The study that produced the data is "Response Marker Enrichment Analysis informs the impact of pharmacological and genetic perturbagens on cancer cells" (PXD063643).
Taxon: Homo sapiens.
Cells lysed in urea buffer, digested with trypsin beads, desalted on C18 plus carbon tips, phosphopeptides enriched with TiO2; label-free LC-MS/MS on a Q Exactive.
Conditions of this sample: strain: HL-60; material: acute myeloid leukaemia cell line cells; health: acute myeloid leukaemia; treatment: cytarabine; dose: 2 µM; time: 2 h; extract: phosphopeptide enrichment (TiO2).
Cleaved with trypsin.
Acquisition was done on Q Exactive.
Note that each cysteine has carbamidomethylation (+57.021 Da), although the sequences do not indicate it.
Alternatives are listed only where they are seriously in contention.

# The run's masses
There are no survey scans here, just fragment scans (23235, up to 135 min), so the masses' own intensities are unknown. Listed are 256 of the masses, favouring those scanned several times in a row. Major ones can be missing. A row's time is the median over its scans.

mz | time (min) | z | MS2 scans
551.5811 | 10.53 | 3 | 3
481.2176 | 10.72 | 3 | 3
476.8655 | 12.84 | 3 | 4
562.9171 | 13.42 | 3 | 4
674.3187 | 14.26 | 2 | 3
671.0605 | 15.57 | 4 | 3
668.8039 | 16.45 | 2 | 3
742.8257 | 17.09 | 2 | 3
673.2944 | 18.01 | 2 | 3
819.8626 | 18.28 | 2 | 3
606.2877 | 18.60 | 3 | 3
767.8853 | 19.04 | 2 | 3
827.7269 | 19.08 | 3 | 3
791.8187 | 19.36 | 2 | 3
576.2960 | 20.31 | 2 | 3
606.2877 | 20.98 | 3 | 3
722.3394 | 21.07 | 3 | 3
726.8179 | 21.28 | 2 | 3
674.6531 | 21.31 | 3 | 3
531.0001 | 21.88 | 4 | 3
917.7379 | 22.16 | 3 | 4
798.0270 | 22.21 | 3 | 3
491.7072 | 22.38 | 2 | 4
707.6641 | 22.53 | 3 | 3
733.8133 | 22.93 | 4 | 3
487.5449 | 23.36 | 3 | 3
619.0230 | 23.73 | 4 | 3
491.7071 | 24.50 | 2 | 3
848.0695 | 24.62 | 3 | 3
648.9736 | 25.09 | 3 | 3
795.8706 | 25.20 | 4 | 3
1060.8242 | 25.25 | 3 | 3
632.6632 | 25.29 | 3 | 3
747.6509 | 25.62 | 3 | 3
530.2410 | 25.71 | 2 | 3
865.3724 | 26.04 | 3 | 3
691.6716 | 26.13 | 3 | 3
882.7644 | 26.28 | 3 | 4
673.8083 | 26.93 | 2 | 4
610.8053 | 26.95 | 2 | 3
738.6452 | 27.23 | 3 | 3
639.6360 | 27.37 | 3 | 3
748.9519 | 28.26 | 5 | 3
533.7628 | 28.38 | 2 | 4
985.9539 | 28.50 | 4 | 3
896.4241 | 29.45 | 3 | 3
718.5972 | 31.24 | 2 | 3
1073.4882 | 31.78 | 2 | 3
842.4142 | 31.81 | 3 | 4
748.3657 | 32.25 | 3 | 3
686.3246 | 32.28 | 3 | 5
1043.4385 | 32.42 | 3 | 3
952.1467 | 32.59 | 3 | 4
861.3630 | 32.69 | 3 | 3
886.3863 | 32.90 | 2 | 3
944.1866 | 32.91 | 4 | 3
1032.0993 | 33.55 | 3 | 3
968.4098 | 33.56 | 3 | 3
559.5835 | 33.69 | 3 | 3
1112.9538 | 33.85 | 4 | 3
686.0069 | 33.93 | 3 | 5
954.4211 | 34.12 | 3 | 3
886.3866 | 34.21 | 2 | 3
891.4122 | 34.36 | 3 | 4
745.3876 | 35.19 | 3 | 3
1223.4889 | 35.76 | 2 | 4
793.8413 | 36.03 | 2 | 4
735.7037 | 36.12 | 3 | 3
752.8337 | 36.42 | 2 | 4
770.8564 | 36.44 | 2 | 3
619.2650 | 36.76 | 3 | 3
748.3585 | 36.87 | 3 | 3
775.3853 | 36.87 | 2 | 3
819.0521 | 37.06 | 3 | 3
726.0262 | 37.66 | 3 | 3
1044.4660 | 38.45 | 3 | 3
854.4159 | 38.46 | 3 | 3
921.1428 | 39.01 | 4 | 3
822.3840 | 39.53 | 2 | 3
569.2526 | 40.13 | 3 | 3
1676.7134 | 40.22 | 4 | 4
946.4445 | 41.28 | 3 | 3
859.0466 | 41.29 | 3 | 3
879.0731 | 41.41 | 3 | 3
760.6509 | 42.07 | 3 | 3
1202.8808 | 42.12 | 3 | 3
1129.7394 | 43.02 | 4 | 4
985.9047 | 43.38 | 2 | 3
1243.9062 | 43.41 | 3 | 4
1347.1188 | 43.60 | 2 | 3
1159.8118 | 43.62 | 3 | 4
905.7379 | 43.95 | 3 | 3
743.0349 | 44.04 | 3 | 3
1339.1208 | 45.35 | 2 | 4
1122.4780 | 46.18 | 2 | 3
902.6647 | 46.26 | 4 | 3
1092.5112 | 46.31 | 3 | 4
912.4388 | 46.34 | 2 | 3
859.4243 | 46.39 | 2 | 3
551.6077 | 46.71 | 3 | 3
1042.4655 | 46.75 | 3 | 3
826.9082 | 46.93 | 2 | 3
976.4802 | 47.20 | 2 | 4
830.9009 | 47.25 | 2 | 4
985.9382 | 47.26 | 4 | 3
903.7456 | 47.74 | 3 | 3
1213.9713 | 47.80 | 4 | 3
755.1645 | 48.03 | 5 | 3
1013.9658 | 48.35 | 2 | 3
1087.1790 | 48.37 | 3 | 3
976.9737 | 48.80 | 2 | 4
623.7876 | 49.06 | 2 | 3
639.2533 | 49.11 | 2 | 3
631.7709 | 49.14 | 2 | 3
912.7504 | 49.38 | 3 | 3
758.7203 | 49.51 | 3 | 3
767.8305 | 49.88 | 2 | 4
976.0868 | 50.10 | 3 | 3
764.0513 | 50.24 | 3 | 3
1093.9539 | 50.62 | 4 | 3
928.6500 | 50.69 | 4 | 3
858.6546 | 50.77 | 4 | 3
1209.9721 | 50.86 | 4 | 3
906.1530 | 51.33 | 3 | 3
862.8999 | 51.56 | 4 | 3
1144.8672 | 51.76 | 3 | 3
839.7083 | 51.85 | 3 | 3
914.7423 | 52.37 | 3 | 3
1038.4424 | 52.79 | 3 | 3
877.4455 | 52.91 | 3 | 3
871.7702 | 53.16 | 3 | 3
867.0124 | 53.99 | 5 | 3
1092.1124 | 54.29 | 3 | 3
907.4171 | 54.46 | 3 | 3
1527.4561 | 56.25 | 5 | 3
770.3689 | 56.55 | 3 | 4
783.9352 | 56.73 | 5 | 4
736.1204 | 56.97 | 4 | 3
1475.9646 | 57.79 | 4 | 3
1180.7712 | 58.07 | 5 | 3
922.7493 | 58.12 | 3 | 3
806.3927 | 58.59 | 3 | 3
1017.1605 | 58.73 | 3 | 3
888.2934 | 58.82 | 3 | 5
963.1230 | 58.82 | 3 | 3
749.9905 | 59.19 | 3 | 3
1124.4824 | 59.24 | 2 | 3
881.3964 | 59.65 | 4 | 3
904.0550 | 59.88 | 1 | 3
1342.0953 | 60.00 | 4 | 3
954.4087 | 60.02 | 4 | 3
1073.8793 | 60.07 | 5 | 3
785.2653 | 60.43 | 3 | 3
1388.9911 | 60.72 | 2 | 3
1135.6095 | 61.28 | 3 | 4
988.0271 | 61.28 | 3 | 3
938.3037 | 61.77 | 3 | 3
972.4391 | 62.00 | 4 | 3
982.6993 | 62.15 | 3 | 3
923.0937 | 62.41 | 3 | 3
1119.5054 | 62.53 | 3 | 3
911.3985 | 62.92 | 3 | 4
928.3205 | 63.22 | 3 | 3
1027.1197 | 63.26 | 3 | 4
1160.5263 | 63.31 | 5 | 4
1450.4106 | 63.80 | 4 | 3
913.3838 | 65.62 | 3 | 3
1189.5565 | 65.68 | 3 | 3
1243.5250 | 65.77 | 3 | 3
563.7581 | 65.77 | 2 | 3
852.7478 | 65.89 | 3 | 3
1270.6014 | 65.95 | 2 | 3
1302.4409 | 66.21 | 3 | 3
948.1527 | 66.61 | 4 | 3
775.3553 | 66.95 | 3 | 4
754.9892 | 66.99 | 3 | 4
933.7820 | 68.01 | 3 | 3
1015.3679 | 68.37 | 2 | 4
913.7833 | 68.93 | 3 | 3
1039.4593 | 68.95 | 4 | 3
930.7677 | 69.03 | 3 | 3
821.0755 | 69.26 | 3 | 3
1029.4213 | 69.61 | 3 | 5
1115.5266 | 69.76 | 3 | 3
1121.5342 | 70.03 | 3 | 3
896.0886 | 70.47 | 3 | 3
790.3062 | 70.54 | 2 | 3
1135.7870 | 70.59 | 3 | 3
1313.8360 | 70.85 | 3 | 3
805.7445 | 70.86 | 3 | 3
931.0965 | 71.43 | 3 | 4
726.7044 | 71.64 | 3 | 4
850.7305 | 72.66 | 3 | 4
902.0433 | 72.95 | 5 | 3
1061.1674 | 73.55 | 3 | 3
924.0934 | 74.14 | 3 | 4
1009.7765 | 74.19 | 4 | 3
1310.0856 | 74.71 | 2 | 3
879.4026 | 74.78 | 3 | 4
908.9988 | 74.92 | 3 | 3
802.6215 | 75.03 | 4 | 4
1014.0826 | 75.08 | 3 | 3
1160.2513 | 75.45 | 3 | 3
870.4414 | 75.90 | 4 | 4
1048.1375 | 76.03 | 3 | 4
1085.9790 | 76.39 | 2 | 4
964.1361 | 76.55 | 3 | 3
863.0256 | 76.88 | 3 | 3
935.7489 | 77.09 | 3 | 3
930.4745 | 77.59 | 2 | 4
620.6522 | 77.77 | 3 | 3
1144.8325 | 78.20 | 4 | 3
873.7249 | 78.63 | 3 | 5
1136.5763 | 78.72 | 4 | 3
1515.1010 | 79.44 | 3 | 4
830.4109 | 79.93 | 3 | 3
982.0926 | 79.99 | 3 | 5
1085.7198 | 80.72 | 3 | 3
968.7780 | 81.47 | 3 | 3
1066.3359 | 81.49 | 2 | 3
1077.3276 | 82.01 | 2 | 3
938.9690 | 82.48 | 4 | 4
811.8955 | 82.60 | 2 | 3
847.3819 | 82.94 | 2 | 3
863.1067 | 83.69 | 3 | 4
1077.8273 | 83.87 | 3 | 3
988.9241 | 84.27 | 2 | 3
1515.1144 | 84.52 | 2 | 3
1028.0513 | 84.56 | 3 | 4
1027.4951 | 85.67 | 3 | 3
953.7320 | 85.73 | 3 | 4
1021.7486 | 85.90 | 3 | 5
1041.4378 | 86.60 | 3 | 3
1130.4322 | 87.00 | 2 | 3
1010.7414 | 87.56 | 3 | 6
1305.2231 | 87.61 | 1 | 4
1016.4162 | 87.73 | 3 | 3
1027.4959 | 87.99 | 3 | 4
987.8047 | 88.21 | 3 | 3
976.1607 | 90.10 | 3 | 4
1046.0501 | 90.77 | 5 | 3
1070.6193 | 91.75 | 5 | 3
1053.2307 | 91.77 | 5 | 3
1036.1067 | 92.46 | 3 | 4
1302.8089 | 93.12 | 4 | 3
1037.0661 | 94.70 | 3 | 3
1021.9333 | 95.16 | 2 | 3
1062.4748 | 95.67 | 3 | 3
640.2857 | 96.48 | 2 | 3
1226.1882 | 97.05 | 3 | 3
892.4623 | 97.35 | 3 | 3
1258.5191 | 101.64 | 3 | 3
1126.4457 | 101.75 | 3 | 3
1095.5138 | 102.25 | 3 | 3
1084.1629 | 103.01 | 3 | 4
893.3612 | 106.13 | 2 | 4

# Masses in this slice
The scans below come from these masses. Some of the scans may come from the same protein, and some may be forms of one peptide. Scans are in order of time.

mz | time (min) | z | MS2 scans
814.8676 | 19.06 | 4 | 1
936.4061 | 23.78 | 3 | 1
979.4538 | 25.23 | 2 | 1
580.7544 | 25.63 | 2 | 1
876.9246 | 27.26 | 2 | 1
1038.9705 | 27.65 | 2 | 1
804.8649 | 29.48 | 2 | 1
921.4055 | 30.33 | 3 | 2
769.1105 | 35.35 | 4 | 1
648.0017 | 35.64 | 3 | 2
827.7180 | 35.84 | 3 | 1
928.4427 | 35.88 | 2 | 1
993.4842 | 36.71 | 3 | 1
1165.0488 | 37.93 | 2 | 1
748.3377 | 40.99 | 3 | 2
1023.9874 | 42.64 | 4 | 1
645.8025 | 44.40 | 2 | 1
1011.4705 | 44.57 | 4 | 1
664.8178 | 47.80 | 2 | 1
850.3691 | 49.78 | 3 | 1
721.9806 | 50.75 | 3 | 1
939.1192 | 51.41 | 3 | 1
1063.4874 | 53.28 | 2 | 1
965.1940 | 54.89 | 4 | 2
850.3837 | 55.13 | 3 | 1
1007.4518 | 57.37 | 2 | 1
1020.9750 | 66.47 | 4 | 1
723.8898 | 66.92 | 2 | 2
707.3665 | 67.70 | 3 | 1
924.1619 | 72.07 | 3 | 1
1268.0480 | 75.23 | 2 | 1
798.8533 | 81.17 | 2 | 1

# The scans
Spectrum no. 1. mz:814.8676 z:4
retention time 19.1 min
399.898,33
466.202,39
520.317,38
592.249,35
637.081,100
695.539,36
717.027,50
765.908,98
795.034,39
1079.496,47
Assignment: DHNVGS[Phospho]PPKSPTHAS[Phospho]PQHTQTEKDYPLK (outside chance); DHNVGS[Phospho]PPKS[Phospho]PTHASPQHTQTEKDYPLK (outside chance); DHNVGS[Phospho]PPKSPTHASPQHTQT[Phospho]EKDYPLK (outside chance); DHNVGSPPKS[Phospho]PTHAS[Phospho]PQHTQTEKDYPLK (outside chance)
Positional isomers that this scan does not fully resolve.
What each peak is (first sequence):
399.898,33 [unknown]
466.202,39 [b4+]
520.317,38 [y4+]
592.249,35 [b6-H3PO4+]
637.081,100 [unknown]
695.539,36 [unknown]
717.027,50 [unknown]
765.908,98 [unknown]
795.034,39 [unknown]
1079.496,47 [y18++]

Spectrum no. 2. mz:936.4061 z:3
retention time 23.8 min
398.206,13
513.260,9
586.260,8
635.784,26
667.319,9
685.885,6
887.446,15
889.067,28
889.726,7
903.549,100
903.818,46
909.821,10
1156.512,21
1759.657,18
Assignment: RATS[Phospho]PSSSVSGDFDDGHHSVSTPGPSR (uncertain)
What each peak is:
398.206,13 [unknown]
513.260,9 [unknown]
586.260,8 [unknown]
635.784,26 [unknown]
667.319,9 [y13++]
685.885,6 [unknown]
887.446,15 [y9+]
889.067,28 [unknown]
889.726,7 [unknown]
903.549,100 [unknown]
903.818,46 [unknown]
909.821,10 [unknown]
1156.512,21 [y23++]
1759.657,18 [unknown]

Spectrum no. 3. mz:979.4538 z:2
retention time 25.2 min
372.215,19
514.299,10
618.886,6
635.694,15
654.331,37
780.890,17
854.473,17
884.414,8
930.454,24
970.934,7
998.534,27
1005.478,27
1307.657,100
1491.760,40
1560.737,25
Assignment: GNKS[Phospho]PSPPDGSPAATPEIR (probable); GNKSPS[Phospho]PPDGSPAATPEIR (outside chance)
Positional isomers that this scan does not fully resolve.
What each peak is (first sequence):
372.215,19 [unknown]
514.299,10 [y4+]
618.886,6 [unknown]
635.694,15 [unknown]
654.331,37 [y13++]
780.890,17 [y16-H3PO4++]
854.473,17 [y8+]
884.414,8 [unknown]
930.454,24 [precursor-H3PO4++]
970.934,7 [precursor-NH3++]
998.534,27 [y10+]
1005.478,27 [unknown]
1307.657,100 [y13+]
1491.760,40 [y15+]
1560.737,25 [y16-H3PO4+]

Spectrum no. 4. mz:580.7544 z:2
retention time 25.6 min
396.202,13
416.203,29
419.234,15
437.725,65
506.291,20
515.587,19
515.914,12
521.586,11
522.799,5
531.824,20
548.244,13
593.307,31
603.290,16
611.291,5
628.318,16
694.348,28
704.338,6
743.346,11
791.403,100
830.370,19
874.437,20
Assignment: STT[Phospho]PTSSPFR (probable)
What each peak is:
396.202,13 [y7++]
416.203,29 [unknown]
419.234,15 [y3+]
437.725,65 [y8-H3PO4++]
506.291,20 [unknown]
515.587,19 [unknown]
515.914,12 [unknown]
521.586,11 [unknown]
522.799,5 [unknown]
531.824,20 [unknown]
548.244,13 [unknown]
593.307,31 [y5+]
603.290,16 [unknown]
611.291,5 [unknown]
628.318,16 [unknown]
694.348,28 [y6+]
704.338,6 [unknown]
743.346,11 [unknown]
791.403,100 [y7+]
830.370,19 [unknown]
874.437,20 [y8-H3PO4+]

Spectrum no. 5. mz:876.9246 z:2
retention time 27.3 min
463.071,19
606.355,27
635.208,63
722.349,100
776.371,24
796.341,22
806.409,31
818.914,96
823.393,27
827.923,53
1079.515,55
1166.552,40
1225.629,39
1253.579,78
Assignment: TTPTVSSGQATPTS[Phospho]PIK (favoured); TTPTVSSGQATPT[Phospho]SPIK (outside chance)
Positional isomers that this scan does not fully resolve.
What each peak is (first sequence):
463.071,19 [unknown]
606.355,27 [unknown]
635.208,63 [unknown]
722.349,100 [y6+]
776.371,24 [unknown]
796.341,22 [unknown]
806.409,31 [unknown]
818.914,96 [unknown]
823.393,27 [y7+]
827.923,53 [unknown]
1079.515,55 [y10+]
1166.552,40 [y11+]
1225.629,39 [unknown]
1253.579,78 [y12+]

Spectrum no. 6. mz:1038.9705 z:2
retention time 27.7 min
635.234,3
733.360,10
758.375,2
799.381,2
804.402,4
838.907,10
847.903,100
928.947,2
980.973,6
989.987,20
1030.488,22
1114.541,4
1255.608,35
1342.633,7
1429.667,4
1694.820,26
Assignment: KSS[Phospho]PPASSPQPEAPTSSWR (probable); KS[Phospho]SPPASSPQPEAPTSSWR (outside chance)
Positional isomers that this scan does not fully resolve.
What each peak is (first sequence):
635.234,3 [unknown]
733.360,10 [y6+]
758.375,2 [unknown]
799.381,2 [y15++]
804.402,4 [y7+]
838.907,10 [y16-H2O++]
847.903,100 [y16++]
928.947,2 [unknown]
980.973,6 [unknown]
989.987,20 [precursor-H3PO4++]
1030.488,22 [y9+]
1114.541,4 [unknown]
1255.608,35 [y11+]
1342.633,7 [y12+]
1429.667,4 [y13+]
1694.820,26 [y16+]

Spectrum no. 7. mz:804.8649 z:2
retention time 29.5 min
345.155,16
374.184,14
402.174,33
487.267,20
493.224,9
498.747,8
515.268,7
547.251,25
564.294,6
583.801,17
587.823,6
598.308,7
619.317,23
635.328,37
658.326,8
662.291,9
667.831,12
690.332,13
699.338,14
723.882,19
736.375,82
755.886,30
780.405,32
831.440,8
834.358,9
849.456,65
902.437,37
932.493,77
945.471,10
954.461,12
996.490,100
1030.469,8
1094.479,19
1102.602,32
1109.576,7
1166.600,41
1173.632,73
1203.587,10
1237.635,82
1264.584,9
Assignment: LCAGIM[Oxidation]ITAS[Phospho]HNPK (secure)
What each peak is:
345.155,16 [unknown]
374.184,14 [unknown]
402.174,33 [unknown]
487.267,20 [unknown]
493.224,9 [unknown]
498.747,8 [unknown]
515.268,7 [b5+]
547.251,25 [unknown]
564.294,6 [y5-H3PO4+]
583.801,17 [y11-H3PO4++]
587.823,6 [unknown]
598.308,7 [b6-CH4SO+]
619.317,23 [unknown]
635.328,37 [y6-H3PO4+]
658.326,8 [unknown]
662.291,9 [unknown]
667.831,12 [unknown]
690.332,13 [unknown]
699.338,14 [y13-H3PO4++]
723.882,19 [unknown]
736.375,82 [y7-H3PO4+]
755.886,30 [precursor-H3PO4++]
780.405,32 [unknown]
831.440,8 [unknown]
834.358,9 [y7+]
849.456,65 [y8-H3PO4+]
902.437,37 [unknown]
932.493,77 [unknown]
945.471,10 [unknown]
954.461,12 [unknown]
996.490,100 [y9-H3PO4+]
1030.469,8 [unknown]
1094.479,19 [y9+]
1102.602,32 [unknown]
1109.576,7 [y10-H3PO4+]
1166.600,41 [y11-H3PO4+]
1173.632,73 [unknown]
1203.587,10 [unknown]
1237.635,82 [y12-H3PO4+]
1264.584,9 [y11+]

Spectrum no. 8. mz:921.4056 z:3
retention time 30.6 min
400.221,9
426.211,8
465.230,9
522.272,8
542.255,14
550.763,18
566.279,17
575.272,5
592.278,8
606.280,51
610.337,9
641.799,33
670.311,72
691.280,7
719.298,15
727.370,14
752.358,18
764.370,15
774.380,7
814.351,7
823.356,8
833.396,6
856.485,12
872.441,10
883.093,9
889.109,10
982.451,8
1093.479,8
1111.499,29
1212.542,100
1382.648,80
Assignment: RVEHNQSYS[Phospho]QAGITETEWTSGSSK (favoured); RVEHNQS[Phospho]YSQAGITETEWTSGSSK (outside chance)
Positional isomers that this scan does not fully resolve.
What each peak is (first sequence):
400.221,9 [unknown]
426.211,8 [b7++]
465.230,9 [y5+]
522.272,8 [b4+]
542.255,14 [b9-H3PO4++]
550.763,18 [unknown]
566.279,17 [y6+]
575.272,5 [unknown]
592.278,8 [unknown]
606.280,51 [b10-H3PO4++]
610.337,9 [unknown]
641.799,33 [b11-H3PO4++]
670.311,72 [b12-H3PO4++]
691.280,7 [unknown]
719.298,15 [b12++]
727.370,14 [unknown]
752.358,18 [y7+]
764.370,15 [unknown]
774.380,7 [unknown]
814.351,7 [unknown]
823.356,8 [unknown]
833.396,6 [b7-H2O+]
856.485,12 [unknown]
872.441,10 [unknown]
883.093,9 [unknown]
889.109,10 [unknown]
982.451,8 [y9+]
1093.479,8 [y10-H2O+]
1111.499,29 [y10+]
1212.542,100 [y11+]
1382.648,80 [y13+]

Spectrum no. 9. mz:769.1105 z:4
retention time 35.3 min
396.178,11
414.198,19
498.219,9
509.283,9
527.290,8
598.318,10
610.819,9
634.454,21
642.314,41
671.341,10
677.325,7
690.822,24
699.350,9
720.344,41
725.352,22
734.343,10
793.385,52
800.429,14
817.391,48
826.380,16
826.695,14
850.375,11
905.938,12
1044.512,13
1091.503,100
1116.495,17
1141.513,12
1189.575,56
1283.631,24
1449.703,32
Assignment: SPQTLAPVGEDAMKTPS[Phospho]PAAEDAREPEAK (probable)
What each peak is:
396.178,11 [unknown]
414.198,19 [b4+]
498.219,9 [int PVGED]
509.283,9 [unknown]
527.290,8 [b5+]
598.318,10 [b6+]
610.819,9 [unknown]
634.454,21 [unknown]
642.314,41 [y12++]
671.341,10 [unknown]
677.325,7 [unknown]
690.822,24 [unknown]
699.350,9 [unknown]
720.344,41 [unknown]
725.352,22 [y14-H3PO4++]
734.343,10 [unknown]
793.385,52 [unknown]
800.429,14 [y7+]
817.391,48 [unknown]
826.380,16 [unknown]
826.695,14 [unknown]
850.375,11 [unknown]
905.938,12 [unknown]
1044.512,13 [y9+]
1091.503,100 [y21-H3PO4++]
1116.495,17 [unknown]
1141.513,12 [unknown]
1189.575,56 [y23-H3PO4++]
1283.631,24 [y12+]
1449.703,32 [y14-H3PO4+]

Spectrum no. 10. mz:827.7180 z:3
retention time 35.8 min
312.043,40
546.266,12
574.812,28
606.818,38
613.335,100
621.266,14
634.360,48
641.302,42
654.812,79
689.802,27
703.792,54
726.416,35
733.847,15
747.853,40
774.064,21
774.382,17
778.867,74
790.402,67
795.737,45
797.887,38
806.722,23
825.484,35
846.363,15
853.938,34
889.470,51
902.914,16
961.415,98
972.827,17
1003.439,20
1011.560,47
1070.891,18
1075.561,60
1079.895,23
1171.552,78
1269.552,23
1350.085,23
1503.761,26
Assignment: LSSESHHGGS[Phospho]PIHWVLPAGM[Oxidation]SAK (uncertain); LS[Phospho]SESHHGGSPIHWVLPAGM[Oxidation]SAK (outside chance); LSSES[Phospho]HHGGSPIHWVLPAGM[Oxidation]SAK (outside chance); LSS[Phospho]ESHHGGSPIHWVLPAGM[Oxidation]SAK (outside chance)
Positional isomers that this scan does not fully resolve.
What each peak is (first sequence):
312.043,40 [unknown]
546.266,12 [unknown]
574.812,28 [y11-CH4SO++]
606.818,38 [y11++]
613.335,100 [unknown]
621.266,14 [unknown]
634.360,48 [unknown]
641.302,42 [unknown]
654.812,79 [b13-H3PO4++]
689.802,27 [unknown]
703.792,54 [b13++]
726.416,35 [unknown]
733.847,15 [unknown]
747.853,40 [b14-H3PO4++]
774.064,21 [unknown]
774.382,17 [unknown]
778.867,74 [unknown]
790.402,67 [y8+]
795.737,45 [unknown]
797.887,38 [unknown]
806.722,23 [unknown]
825.484,35 [y9-CH4SO+]
846.363,15 [b15++]
853.938,34 [b16-H3PO4++]
889.470,51 [y9+]
902.914,16 [b16++]
961.415,98 [b10-H3PO4+]
972.827,17 [unknown]
1003.439,20 [unknown]
1011.560,47 [y10-CH4SO+]
1070.891,18 [unknown]
1075.561,60 [y10+]
1079.895,23 [unknown]
1171.552,78 [b12-H3PO4+]
1269.552,23 [unknown]
1350.085,23 [unknown]
1503.761,26 [unknown]

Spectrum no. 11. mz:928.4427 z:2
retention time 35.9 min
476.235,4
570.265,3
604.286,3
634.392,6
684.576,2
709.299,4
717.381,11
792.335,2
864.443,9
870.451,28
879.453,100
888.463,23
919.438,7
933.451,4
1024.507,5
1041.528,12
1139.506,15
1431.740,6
Assignment: RS[Phospho]TQGVTLTDLQEAEK (uncertain); RST[Phospho]QGVTLTDLQEAEK (uncertain)
Positional isomers that this scan does not fully resolve.
What each peak is (first sequence):
476.235,4 [y4+]
570.265,3 [b10++]
604.286,3 [y5+]
634.392,6 [unknown]
684.576,2 [unknown]
709.299,4 [b6+]
717.381,11 [y6+]
792.335,2 [b7-H2O+]
864.443,9 [unknown]
870.451,28 [unknown]
879.453,100 [precursor-H3PO4++]
888.463,23 [unknown]
919.438,7 [precursor-H2O++]
933.451,4 [y8+]
1024.507,5 [unknown]
1041.528,12 [b10-H3PO4+]
1139.506,15 [b10+]
1431.740,6 [y13+]

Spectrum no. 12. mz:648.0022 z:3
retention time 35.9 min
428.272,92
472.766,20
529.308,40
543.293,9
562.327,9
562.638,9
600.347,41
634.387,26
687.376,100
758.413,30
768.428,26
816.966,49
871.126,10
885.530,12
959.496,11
Assignment: AAS[Phospho]PPRPLLSNASATPVGR (probable)
What each peak is:
428.272,92 [unknown]
472.766,20 [unknown]
529.308,40 [y5+]
543.293,9 [unknown]
562.327,9 [unknown]
562.638,9 [unknown]
600.347,41 [y6+]
634.387,26 [unknown]
687.376,100 [y7+]
758.413,30 [y8+]
768.428,26 [y15++]
816.966,49 [y16++]
871.126,10 [unknown]
885.530,12 [b9-H3PO4+]
959.496,11 [y10+]

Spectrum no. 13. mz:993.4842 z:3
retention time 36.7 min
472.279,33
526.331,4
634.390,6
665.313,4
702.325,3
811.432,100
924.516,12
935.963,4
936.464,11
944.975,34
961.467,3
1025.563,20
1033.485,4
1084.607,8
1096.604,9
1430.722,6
Assignment: LKGQVSQETLSEEAS[Phospho]SQATLPNQPVEK (outside chance); LKGQVSQETLSEEASS[Phospho]QATLPNQPVEK (outside chance); LKGQVSQETLS[Phospho]EEASSQATLPNQPVEK (outside chance); LKGQVS[Phospho]QETLSEEASSQATLPNQPVEK (outside chance)
Positional isomers that this scan does not fully resolve.
What each peak is (first sequence):
472.279,33 [y4+]
526.331,4 [b5+]
634.390,6 [unknown]
665.313,4 [unknown]
702.325,3 [unknown]
811.432,100 [y7+]
924.516,12 [y8+]
935.963,4 [unknown]
936.464,11 [unknown]
944.975,34 [unknown]
961.467,3 [unknown]
1025.563,20 [y9+]
1033.485,4 [unknown]
1084.607,8 [b10+]
1096.604,9 [y10+]
1430.722,6 [unknown]

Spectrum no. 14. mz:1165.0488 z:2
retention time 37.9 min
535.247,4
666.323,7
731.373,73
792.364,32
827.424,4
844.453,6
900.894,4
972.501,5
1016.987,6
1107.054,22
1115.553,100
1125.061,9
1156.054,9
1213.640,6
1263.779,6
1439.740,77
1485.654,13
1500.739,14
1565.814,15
Assignment: VVNTDHGS[Phospho]PEQLQIPVTDSGR (probable)
What each peak is:
535.247,4 [y5+]
666.323,7 [b6+]
731.373,73 [y7+]
792.364,32 [b8-H3PO4+]
827.424,4 [y8-NH3+]
844.453,6 [y8+]
900.894,4 [unknown]
972.501,5 [y9+]
1016.987,6 [y19-H3PO4++]
1107.054,22 [unknown]
1115.553,100 [unknown]
1125.061,9 [unknown]
1156.054,9 [precursor-H2O++]
1213.640,6 [y11+]
1263.779,6 [unknown]
1439.740,77 [y13+]
1485.654,13 [b13+]
1500.739,14 [b14-H3PO4+]
1565.814,15 [y15-H3PO4+]

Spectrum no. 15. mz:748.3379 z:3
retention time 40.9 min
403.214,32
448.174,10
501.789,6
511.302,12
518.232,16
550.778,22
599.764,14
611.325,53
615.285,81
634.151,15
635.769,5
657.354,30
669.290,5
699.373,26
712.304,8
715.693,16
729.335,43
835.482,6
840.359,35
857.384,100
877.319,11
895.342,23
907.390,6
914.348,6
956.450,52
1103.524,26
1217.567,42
Assignment: QDSSTGSYSINFVQNPNNN[Deamidated]R (uncertain); QDSSTGSYSINFVQNPN[Deamidated]NNR (outside chance); QDSSTGSYSINFVQNPNN[Deamidated]NR (outside chance)
Positional isomers that this scan does not fully resolve.
What each peak is (first sequence):
403.214,32 [unknown]
448.174,10 [unknown]
501.789,6 [unknown]
511.302,12 [unknown]
518.232,16 [y4+]
550.778,22 [unknown]
599.764,14 [unknown]
611.325,53 [unknown]
615.285,81 [y5+]
634.151,15 [unknown]
635.769,5 [unknown]
657.354,30 [unknown]
669.290,5 [unknown]
699.373,26 [unknown]
712.304,8 [y6-NH3+]
715.693,16 [unknown]
729.335,43 [y6+]
835.482,6 [unknown]
840.359,35 [y7-NH3+]
857.384,100 [y7+]
877.319,11 [unknown]
895.342,23 [b9-H2O+]
907.390,6 [unknown]
914.348,6 [unknown]
956.450,52 [y8+]
1103.524,26 [y9+]
1217.567,42 [y10+]

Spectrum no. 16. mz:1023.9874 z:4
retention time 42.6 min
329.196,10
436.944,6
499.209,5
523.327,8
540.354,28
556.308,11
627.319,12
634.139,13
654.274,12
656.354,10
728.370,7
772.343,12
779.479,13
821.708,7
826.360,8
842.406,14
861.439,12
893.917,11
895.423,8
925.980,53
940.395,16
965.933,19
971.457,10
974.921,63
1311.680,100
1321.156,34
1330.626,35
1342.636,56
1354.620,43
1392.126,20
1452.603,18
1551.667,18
Assignment: KLNLAPAATTSNEPSGNNPPTHLSLDPTNAENTASQS[Phospho]PR (uncertain); KLNLAPAATTSNEPSGNNPPTHLSLDPTNAENTAS[Phospho]QSPR (outside chance)
Positional isomers that this scan does not fully resolve.
What each peak is (first sequence):
329.196,10 [unknown]
436.944,6 [unknown]
499.209,5 [unknown]
523.327,8 [b5-NH3+]
540.354,28 [b5+]
556.308,11 [unknown]
627.319,12 [y6-H3PO4+]
634.139,13 [unknown]
654.274,12 [unknown]
656.354,10 [b13++]
728.370,7 [y7-H3PO4+]
772.343,12 [unknown]
779.479,13 [b8+]
821.708,7 [unknown]
826.360,8 [y7+]
842.406,14 [y8-H3PO4+]
861.439,12 [unknown]
893.917,11 [unknown]
895.423,8 [unknown]
925.980,53 [unknown]
940.395,16 [y8+]
965.933,19 [unknown]
971.457,10 [y9-H3PO4+]
974.921,63 [unknown]
1311.680,100 [b13+]
1321.156,34 [b26++]
1330.626,35 [unknown]
1342.636,56 [y26-H3PO4++]
1354.620,43 [y13-H3PO4+]
1392.126,20 [unknown]
1452.603,18 [y13+]
1551.667,18 [unknown]

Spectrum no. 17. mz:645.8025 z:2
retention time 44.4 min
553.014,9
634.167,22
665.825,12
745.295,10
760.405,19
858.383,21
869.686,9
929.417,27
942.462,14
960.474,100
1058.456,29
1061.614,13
Assignment: KTGS[Phospho]YGALAEIT (uncertain); KT[Phospho]GSYGALAEIT (outside chance)
Positional isomers that this scan does not fully resolve.
What each peak is (first sequence):
553.014,9 [unknown]
634.167,22 [unknown]
665.825,12 [unknown]
745.295,10 [b7+]
760.405,19 [b8-H3PO4+]
858.383,21 [b8+]
869.686,9 [unknown]
929.417,27 [b9+]
942.462,14 [unknown]
960.474,100 [b10-H3PO4+]
1058.456,29 [b10+]
1061.614,13 [unknown]

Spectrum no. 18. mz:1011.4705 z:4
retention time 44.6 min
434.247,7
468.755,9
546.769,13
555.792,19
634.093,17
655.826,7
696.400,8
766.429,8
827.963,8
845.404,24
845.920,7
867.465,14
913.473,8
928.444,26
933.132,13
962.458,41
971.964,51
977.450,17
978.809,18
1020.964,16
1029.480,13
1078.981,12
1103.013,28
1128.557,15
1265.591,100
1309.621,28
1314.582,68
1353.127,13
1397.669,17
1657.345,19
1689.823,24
Assignment: RPPSQSLTSSSLSSPDIFDSPS[Phospho]PEEDKEEHISLAHR (probable)
What each peak is:
434.247,7 [unknown]
468.755,9 [b9-H2O++]
546.769,13 [unknown]
555.792,19 [unknown]
634.093,17 [unknown]
655.826,7 [b13-H2O++]
696.400,8 [unknown]
766.429,8 [b7+]
827.963,8 [unknown]
845.404,24 [y14++]
845.920,7 [unknown]
867.465,14 [b8+]
913.473,8 [unknown]
928.444,26 [y16-H3PO4++]
933.132,13 [unknown]
962.458,41 [unknown]
971.964,51 [y17-H3PO4++]
977.450,17 [y16++]
978.809,18 [unknown]
1020.964,16 [y17++]
1029.480,13 [y18-H3PO4++]
1078.981,12 [unknown]
1103.013,28 [y19-H3PO4++]
1128.557,15 [b11+]
1265.591,100 [y22-H3PO4++]
1309.621,28 [unknown]
1314.582,68 [y22++]
1353.127,13 [unknown]
1397.669,17 [unknown]
1657.345,19 [unknown]
1689.823,24 [y14+]

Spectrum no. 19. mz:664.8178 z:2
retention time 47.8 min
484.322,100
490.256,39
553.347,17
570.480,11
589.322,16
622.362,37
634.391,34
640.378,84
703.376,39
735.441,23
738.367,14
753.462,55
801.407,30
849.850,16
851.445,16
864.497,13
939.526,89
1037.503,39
Assignment: SGFGEISS[Phospho]PVIR (probable)
What each peak is:
484.322,100 [y4+]
490.256,39 [unknown]
553.347,17 [y5-H3PO4+]
570.480,11 [unknown]
589.322,16 [unknown]
622.362,37 [unknown]
634.391,34 [unknown]
640.378,84 [y6-H3PO4+]
703.376,39 [unknown]
735.441,23 [unknown]
738.367,14 [y6+]
753.462,55 [y7-H3PO4+]
801.407,30 [unknown]
849.850,16 [unknown]
851.445,16 [y7+]
864.497,13 [unknown]
939.526,89 [y9-H3PO4+]
1037.503,39 [y9+]

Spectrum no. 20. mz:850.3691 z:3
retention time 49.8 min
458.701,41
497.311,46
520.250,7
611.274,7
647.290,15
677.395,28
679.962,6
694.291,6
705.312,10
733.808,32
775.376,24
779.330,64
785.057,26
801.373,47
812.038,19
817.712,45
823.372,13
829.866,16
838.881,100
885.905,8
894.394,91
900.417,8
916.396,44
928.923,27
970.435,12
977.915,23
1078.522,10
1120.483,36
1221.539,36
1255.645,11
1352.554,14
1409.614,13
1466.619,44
Assignment: KLTAT[Phospho]PT[Phospho]PLGGMTGFHMQTEDR (favoured); KLT[Phospho]ATPT[Phospho]PLGGMTGFHMQTEDR (outside chance)
Positional isomers that this scan does not fully resolve.
What each peak is (first sequence):
458.701,41 [y7++]
497.311,46 [b5-H3PO4+]
520.250,7 [unknown]
611.274,7 [y10++]
647.290,15 [unknown]
677.395,28 [unknown]
679.962,6 [unknown]
694.291,6 [unknown]
705.312,10 [y12++]
733.808,32 [y13++]
775.376,24 [b7-H3PO4+]
779.330,64 [y6+]
785.057,26 [unknown]
801.373,47 [unknown]
812.038,19 [unknown]
817.712,45 [precursor-H3PO4+++]
823.372,13 [unknown]
829.866,16 [y15-H2O++]
838.881,100 [y15++]
885.905,8 [b16++]
894.394,91 [unknown]
900.417,8 [unknown]
916.396,44 [y7+]
928.923,27 [y17-H3PO4++]
970.435,12 [unknown]
977.915,23 [y17++]
1078.522,10 [unknown]
1120.483,36 [y9+]
1221.539,36 [y10+]
1255.645,11 [unknown]
1352.554,14 [y11+]
1409.614,13 [y12+]
1466.619,44 [y13+]

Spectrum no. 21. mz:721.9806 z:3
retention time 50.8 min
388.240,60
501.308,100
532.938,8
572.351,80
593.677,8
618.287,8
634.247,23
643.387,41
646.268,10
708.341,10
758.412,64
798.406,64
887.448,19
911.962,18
Assignment: TMALQYGSES[Phospho]EEDAALAAAR (uncertain); TMALQYGS[Phospho]ESEEDAALAAAR (outside chance); TMALQY[Phospho]GSESEEDAALAAAR (outside chance); T[Phospho]MALQYGSESEEDAALAAAR (outside chance)
Positional isomers that this scan does not fully resolve.
What each peak is (first sequence):
388.240,60 [unknown]
501.308,100 [y5+]
532.938,8 [unknown]
572.351,80 [y6+]
593.677,8 [unknown]
618.287,8 [unknown]
634.247,23 [unknown]
643.387,41 [y7+]
646.268,10 [unknown]
708.341,10 [b6+]
758.412,64 [y8+]
798.406,64 [unknown]
887.448,19 [y9+]
911.962,18 [unknown]

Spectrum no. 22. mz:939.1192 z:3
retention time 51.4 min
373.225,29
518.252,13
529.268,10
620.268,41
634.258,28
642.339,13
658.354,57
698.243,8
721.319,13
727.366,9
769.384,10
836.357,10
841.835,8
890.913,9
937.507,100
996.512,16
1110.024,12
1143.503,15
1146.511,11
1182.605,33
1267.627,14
Assignment: LPSSSGLPAADVSPATAEEPLS[Phospho]PSTPTR (probable)
What each peak is:
373.225,29 [y3+]
518.252,13 [y9++]
529.268,10 [b6+]
620.268,41 [unknown]
634.258,28 [unknown]
642.339,13 [b7+]
658.354,57 [y6+]
698.243,8 [unknown]
721.319,13 [unknown]
727.366,9 [y7-H3PO4+]
769.384,10 [unknown]
836.357,10 [unknown]
841.835,8 [unknown]
890.913,9 [unknown]
937.507,100 [y9-H3PO4+]
996.512,16 [b11+]
1110.024,12 [unknown]
1143.503,15 [unknown]
1146.511,11 [y10-H2O+]
1182.605,33 [b13+]
1267.627,14 [unknown]

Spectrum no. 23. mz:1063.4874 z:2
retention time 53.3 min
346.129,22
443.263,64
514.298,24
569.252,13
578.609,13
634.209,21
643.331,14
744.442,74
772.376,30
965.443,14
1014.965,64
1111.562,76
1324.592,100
Assignment: SVVGSLSSMS[Phospho]PLEEEAPQAK (uncertain); SVVGSLSS[Phospho]MSPLEEEAPQAK (outside chance); SVVGSLS[Phospho]SMSPLEEEAPQAK (outside chance); SVVGS[Phospho]LSSMSPLEEEAPQAK (outside chance)
Positional isomers that this scan does not fully resolve.
What each peak is (first sequence):
346.129,22 [unknown]
443.263,64 [y4+]
514.298,24 [y5+]
569.252,13 [unknown]
578.609,13 [unknown]
634.209,21 [unknown]
643.331,14 [y6+]
744.442,74 [unknown]
772.376,30 [y7+]
965.443,14 [unknown]
1014.965,64 [unknown]
1111.562,76 [y10+]
1324.592,100 [unknown]

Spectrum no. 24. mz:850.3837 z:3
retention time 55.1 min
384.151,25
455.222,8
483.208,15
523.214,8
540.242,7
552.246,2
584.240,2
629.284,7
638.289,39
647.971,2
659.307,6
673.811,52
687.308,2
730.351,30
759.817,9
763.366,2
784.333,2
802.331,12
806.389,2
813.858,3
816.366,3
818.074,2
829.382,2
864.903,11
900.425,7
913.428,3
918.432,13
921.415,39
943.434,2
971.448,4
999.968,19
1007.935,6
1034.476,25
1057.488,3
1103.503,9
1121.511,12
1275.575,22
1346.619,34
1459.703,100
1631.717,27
Assignment: not identified

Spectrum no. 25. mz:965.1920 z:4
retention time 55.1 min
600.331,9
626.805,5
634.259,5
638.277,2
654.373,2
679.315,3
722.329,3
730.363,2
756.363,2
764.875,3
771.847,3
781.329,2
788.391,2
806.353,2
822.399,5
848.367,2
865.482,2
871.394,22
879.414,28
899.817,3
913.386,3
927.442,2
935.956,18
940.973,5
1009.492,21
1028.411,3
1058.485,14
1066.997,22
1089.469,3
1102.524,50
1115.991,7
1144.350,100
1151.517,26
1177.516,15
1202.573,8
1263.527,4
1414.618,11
Assignment: TVKPVENKDDDDSIADFLNS[Phospho]DEEEDRVSLQNLK (favoured); TVKPVENKDDDDSIADFLNSDEEEDRVS[Phospho]LQNLK (outside chance)
Positional isomers that this scan does not fully resolve.
What each peak is (first sequence):
600.331,9 [unknown]
626.805,5 [unknown]
634.259,5 [unknown]
638.277,2 [unknown]
654.373,2 [b6+]
679.315,3 [unknown]
722.329,3 [b13++]
730.363,2 [y12++]
756.363,2 [unknown]
764.875,3 [unknown]
771.847,3 [unknown]
781.329,2 [unknown]
788.391,2 [unknown]
806.353,2 [unknown]
822.399,5 [y14-H3PO4++]
848.367,2 [unknown]
865.482,2 [unknown]
871.394,22 [y14++]
879.414,28 [y15-H3PO4++]
899.817,3 [unknown]
913.386,3 [unknown]
927.442,2 [unknown]
935.956,18 [y16-H3PO4++]
940.973,5 [unknown]
1009.492,21 [y17-H3PO4++]
1028.411,3 [unknown]
1058.485,14 [y17++]
1066.997,22 [y18-H3PO4++]
1089.469,3 [unknown]
1102.524,50 [y19-H3PO4++]
1115.991,7 [y18++]
1144.350,100 [unknown]
1151.517,26 [y19++]
1177.516,15 [unknown]
1202.573,8 [y21-H3PO4++]
1263.527,4 [unknown]
1414.618,11 [unknown]

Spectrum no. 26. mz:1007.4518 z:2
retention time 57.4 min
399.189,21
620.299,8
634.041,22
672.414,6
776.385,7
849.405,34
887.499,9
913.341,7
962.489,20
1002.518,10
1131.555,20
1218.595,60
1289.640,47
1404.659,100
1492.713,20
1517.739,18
Assignment: S[Phospho]ESLIDASEDSQLEAAIR (uncertain); SES[Phospho]LIDASEDSQLEAAIR (outside chance)
Positional isomers that this scan does not fully resolve.
What each peak is (first sequence):
399.189,21 [b4-H3PO4+]
620.299,8 [unknown]
634.041,22 [unknown]
672.414,6 [y6+]
776.385,7 [unknown]
849.405,34 [unknown]
887.499,9 [y8+]
913.341,7 [unknown]
962.489,20 [unknown]
1002.518,10 [y9+]
1131.555,20 [y10+]
1218.595,60 [y11+]
1289.640,47 [y12+]
1404.659,100 [y13+]
1492.713,20 [unknown]
1517.739,18 [y14+]

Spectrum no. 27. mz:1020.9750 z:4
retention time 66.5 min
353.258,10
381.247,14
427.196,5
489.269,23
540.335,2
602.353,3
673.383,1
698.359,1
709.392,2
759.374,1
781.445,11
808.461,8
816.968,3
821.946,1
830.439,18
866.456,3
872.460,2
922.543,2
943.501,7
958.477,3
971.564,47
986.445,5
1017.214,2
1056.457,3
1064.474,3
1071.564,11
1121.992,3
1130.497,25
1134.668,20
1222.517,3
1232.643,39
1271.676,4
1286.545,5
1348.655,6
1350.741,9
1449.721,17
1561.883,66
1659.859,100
Assignment: FHINWEDNTEKLEDAESSNPNLQSLLS[Phospho]TDALPSASK (uncertain); FHINWEDNTEKLEDAESSNPNLQSLLST[Phospho]DALPSASK (outside chance); FHINWEDNTEKLEDAESSNPNLQS[Phospho]LLSTDALPSASK (outside chance)
Positional isomers that this scan does not fully resolve.
What each peak is (first sequence):
353.258,10 [unknown]
381.247,14 [unknown]
427.196,5 [unknown]
489.269,23 [y5+]
540.335,2 [unknown]
602.353,3 [y6+]
673.383,1 [y7+]
698.359,1 [unknown]
709.392,2 [unknown]
759.374,1 [unknown]
781.445,11 [unknown]
808.461,8 [unknown]
816.968,3 [unknown]
821.946,1 [unknown]
830.439,18 [unknown]
866.456,3 [unknown]
872.460,2 [unknown]
922.543,2 [unknown]
943.501,7 [unknown]
958.477,3 [y10-H3PO4+]
971.564,47 [unknown]
986.445,5 [b16++]
1017.214,2 [unknown]
1056.457,3 [b8+]
1064.474,3 [b18-H2O++]
1071.564,11 [y11-H3PO4+]
1121.992,3 [b19-NH3++]
1130.497,25 [b19++]
1134.668,20 [unknown]
1222.517,3 [unknown]
1232.643,39 [unknown]
1271.676,4 [y13-H3PO4+]
1286.545,5 [b10+]
1348.655,6 [unknown]
1350.741,9 [unknown]
1449.721,17 [unknown]
1561.883,66 [unknown]
1659.859,100 [unknown]

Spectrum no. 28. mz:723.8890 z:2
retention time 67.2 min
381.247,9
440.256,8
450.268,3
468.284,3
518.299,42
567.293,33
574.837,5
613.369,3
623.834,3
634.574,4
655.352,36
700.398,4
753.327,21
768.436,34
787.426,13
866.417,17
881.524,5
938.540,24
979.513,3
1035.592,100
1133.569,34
Assignment: LSLPGLLSQVS[Phospho]PR (probable)
What each peak is:
381.247,9 [unknown]
440.256,8 [unknown]
450.268,3 [b5-H2O+]
468.284,3 [b5+]
518.299,42 [y10-H3PO4++]
567.293,33 [y10++]
574.837,5 [unknown]
613.369,3 [unknown]
623.834,3 [y11++]
634.574,4 [unknown]
655.352,36 [y6-H3PO4+]
700.398,4 [unknown]
753.327,21 [y6+]
768.436,34 [y7-H3PO4+]
787.426,13 [unknown]
866.417,17 [y7+]
881.524,5 [y8-H3PO4+]
938.540,24 [y9-H3PO4+]
979.513,3 [unknown]
1035.592,100 [y10-H3PO4+]
1133.569,34 [y10+]

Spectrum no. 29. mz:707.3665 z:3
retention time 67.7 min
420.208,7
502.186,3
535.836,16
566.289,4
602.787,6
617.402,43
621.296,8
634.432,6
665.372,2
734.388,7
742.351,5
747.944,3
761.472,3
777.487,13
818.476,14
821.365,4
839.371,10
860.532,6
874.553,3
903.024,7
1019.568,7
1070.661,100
Assignment: S[Phospho]MSVDLSHIPLKDPLLFK (uncertain); SMS[Phospho]VDLSHIPLKDPLLFK (outside chance)
Positional isomers that this scan does not fully resolve.
What each peak is (first sequence):
420.208,7 [unknown]
502.186,3 [unknown]
535.836,16 [y9++]
566.289,4 [unknown]
602.787,6 [unknown]
617.402,43 [y5+]
621.296,8 [unknown]
634.432,6 [unknown]
665.372,2 [unknown]
734.388,7 [unknown]
742.351,5 [unknown]
747.944,3 [unknown]
761.472,3 [unknown]
777.487,13 [unknown]
818.476,14 [y14++]
821.365,4 [unknown]
839.371,10 [b8-H3PO4+]
860.532,6 [y7+]
874.553,3 [unknown]
903.024,7 [unknown]
1019.568,7 [unknown]
1070.661,100 [y9+]

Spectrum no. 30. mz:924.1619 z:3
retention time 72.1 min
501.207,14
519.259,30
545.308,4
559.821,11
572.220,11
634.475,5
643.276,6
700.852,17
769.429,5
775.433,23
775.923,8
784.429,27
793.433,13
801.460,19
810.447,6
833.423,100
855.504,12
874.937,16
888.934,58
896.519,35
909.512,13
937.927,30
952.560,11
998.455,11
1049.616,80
Assignment: LLQQQQAVPVPPAPSS[Phospho]PPPLWAGLAK (probable); LLQQQQAVPVPPAPS[Phospho]SPPPLWAGLAK (outside chance)
Positional isomers that this scan does not fully resolve.
What each peak is (first sequence):
501.207,14 [unknown]
519.259,30 [unknown]
545.308,4 [unknown]
559.821,11 [y11-H3PO4++]
572.220,11 [unknown]
634.475,5 [unknown]
643.276,6 [unknown]
700.852,17 [y13++]
769.429,5 [unknown]
775.433,23 [unknown]
775.923,8 [unknown]
784.429,27 [y16-H3PO4++]
793.433,13 [unknown]
801.460,19 [unknown]
810.447,6 [b7+]
833.423,100 [y16++]
855.504,12 [y8+]
874.937,16 [unknown]
888.934,58 [unknown]
896.519,35 [unknown]
909.512,13 [b8+]
937.927,30 [unknown]
952.560,11 [y9+]
998.455,11 [unknown]
1049.616,80 [y10+]

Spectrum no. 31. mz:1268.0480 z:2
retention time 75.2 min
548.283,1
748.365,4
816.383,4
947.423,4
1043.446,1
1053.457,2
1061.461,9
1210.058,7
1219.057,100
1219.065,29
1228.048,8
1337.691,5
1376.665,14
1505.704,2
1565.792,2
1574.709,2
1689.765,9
Assignment: FLAPDFDRWLDES[Phospho]DAEMELR (probable)
What each peak is:
548.283,1 [y4+]
748.365,4 [y6+]
816.383,4 [y13-H3PO4++]
947.423,4 [y15-H3PO4++]
1043.446,1 [unknown]
1053.457,2 [y17-H3PO4++]
1061.461,9 [y9-H3PO4+]
1210.058,7 [unknown]
1219.057,100 [precursor-H3PO4++]
1219.065,29 [unknown]
1228.048,8 [unknown]
1337.691,5 [unknown]
1376.665,14 [b11+]
1505.704,2 [b12+]
1565.792,2 [unknown]
1574.709,2 [b13-H3PO4+]
1689.765,9 [b14-H3PO4+]

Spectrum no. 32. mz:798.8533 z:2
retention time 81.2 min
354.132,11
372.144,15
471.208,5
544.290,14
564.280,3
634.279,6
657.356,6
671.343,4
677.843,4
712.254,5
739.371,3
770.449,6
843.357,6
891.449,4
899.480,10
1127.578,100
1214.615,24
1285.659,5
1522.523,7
Assignment: S[Phospho]GSASPMELLSYFK (uncertain); SGS[Phospho]ASPMELLSYFK (outside chance)
Positional isomers that this scan does not fully resolve.
What each peak is (first sequence):
354.132,11 [unknown]
372.144,15 [b5-H3PO4+]
471.208,5 [unknown]
544.290,14 [unknown]
564.280,3 [unknown]
634.279,6 [unknown]
657.356,6 [y5+]
671.343,4 [int PMELLS]
677.843,4 [y12-H2O++]
712.254,5 [unknown]
739.371,3 [unknown]
770.449,6 [y6+]
843.357,6 [unknown]
891.449,4 [unknown]
899.480,10 [y7+]
1127.578,100 [y9+]
1214.615,24 [y10+]
1285.659,5 [y11+]
1522.523,7 [unknown]

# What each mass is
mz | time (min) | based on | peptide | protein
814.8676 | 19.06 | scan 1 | DHNVGS[Phospho]PPKSPTHAS[Phospho]PQHTQTEKDYPLK (only a guess) | BLTP3B, if the peptide is right
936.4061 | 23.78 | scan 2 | RATS[Phospho]PSSSVSGDFDDGHHSVSTPGPSR (uncertain) | PBRM1, if the peptide is right
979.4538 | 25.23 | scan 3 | GNKS[Phospho]PSPPDGSPAATPEIR (site uncertain) | BIN1
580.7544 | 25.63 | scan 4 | STT[Phospho]PTSSPFR | PRRC2C
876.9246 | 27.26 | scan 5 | TTPTVSSGQATPTS[Phospho]PIK (site uncertain) | PPP1R12A
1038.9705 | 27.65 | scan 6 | KSS[Phospho]PPASSPQPEAPTSSWR (site uncertain) | GRK6
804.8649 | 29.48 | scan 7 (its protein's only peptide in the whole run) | LCAGIM[Oxidation]ITAS[Phospho]HNPK | PGM2 (rests on one peptide)
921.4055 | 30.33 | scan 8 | RVEHNQSYS[Phospho]QAGITETEWTSGSSK (site uncertain) | TMPO
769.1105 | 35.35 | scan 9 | SPQTLAPVGEDAMKTPS[Phospho]PAAEDAREPEAK | SYMPK
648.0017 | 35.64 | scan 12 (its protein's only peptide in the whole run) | AAS[Phospho]PPRPLLSNASATPVGR | ANLN (rests on one peptide)
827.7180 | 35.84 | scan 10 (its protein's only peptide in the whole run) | LSSESHHGGS[Phospho]PIHWVLPAGM[Oxidation]SAK (site uncertain) | YTHDC1 (rests on one peptide)
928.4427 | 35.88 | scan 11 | RS[Phospho]TQGVTLTDLQEAEK (site uncertain) | PPP1R12A
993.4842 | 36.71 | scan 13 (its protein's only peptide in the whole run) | LKGQVSQETLSEEAS[Phospho]SQATLPNQPVEK (site uncertain) | FANCI (rests on one peptide)
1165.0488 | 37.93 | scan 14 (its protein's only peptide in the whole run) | VVNTDHGS[Phospho]PEQLQIPVTDSGR | SDE2 (rests on one peptide)
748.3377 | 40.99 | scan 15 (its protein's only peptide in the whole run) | QDSSTGSYSINFVQNPNNN[Deamidated]R (site uncertain) | TTC1 (rests on one peptide)
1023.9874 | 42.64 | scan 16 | KLNLAPAATTSNEPSGNNPPTHLSLDPTNAENTASQS[Phospho]PR (only a guess) | DAXX, if the peptide is right
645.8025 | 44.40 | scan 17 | KTGS[Phospho]YGALAEIT (site uncertain) | PPP1R12A
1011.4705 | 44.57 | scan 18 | RPPSQSLTSSSLSSPDIFDSPS[Phospho]PEEDKEEHISLAHR | SH3KBP1
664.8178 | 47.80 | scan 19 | SGFGEISS[Phospho]PVIR | NUP107
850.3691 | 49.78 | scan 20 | KLTAT[Phospho]PT[Phospho]PLGGMTGFHMQTEDR (site uncertain) | SF3B1
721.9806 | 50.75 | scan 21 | TMALQYGSES[Phospho]EEDAALAAAR (site uncertain) | PBRM1
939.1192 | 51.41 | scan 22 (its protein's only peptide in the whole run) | LPSSSGLPAADVSPATAEEPLS[Phospho]PSTPTR | ZZEF1 (rests on one peptide)
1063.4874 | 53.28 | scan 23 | SVVGSLSSMS[Phospho]PLEEEAPQAK (site uncertain) | SYMPK
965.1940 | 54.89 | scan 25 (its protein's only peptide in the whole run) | TVKPVENKDDDDSIADFLNS[Phospho]DEEEDRVSLQNLK (site uncertain) | ZNHIT3 (rests on one peptide)
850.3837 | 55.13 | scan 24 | no label | -
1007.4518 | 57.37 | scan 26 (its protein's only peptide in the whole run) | S[Phospho]ESLIDASEDSQLEAAIR (site uncertain) | UBXN7 (rests on one peptide)
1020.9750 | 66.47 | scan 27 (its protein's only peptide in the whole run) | FHINWEDNTEKLEDAESSNPNLQSLLS[Phospho]TDALPSASK (site uncertain) | ASF1A (rests on one peptide)
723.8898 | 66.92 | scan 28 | LSLPGLLSQVS[Phospho]PR | ALS2
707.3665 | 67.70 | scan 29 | S[Phospho]MSVDLSHIPLKDPLLFK (site uncertain) | BLTP3B
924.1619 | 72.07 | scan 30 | LLQQQQAVPVPPAPSS[Phospho]PPPLWAGLAK (site uncertain) | GIGYF1
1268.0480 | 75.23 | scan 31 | FLAPDFDRWLDES[Phospho]DAEMELR | HACD3
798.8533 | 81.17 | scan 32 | S[Phospho]GSASPMELLSYFK (site uncertain) | MPO

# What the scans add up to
- Scans 5, 11 and 17: 3 peptides of Protein phosphatase 1 regulatory subunit 12A (PPP1R12A, O14974). These scans cover residues 396-412, 442-453 and 694-709 of its 1030 residues.
- Scans 9 and 23: 2 peptides of Symplekin (SYMPK, Q92797). These scans cover residues 501-520 and 1243-1271 of its 1274 residues.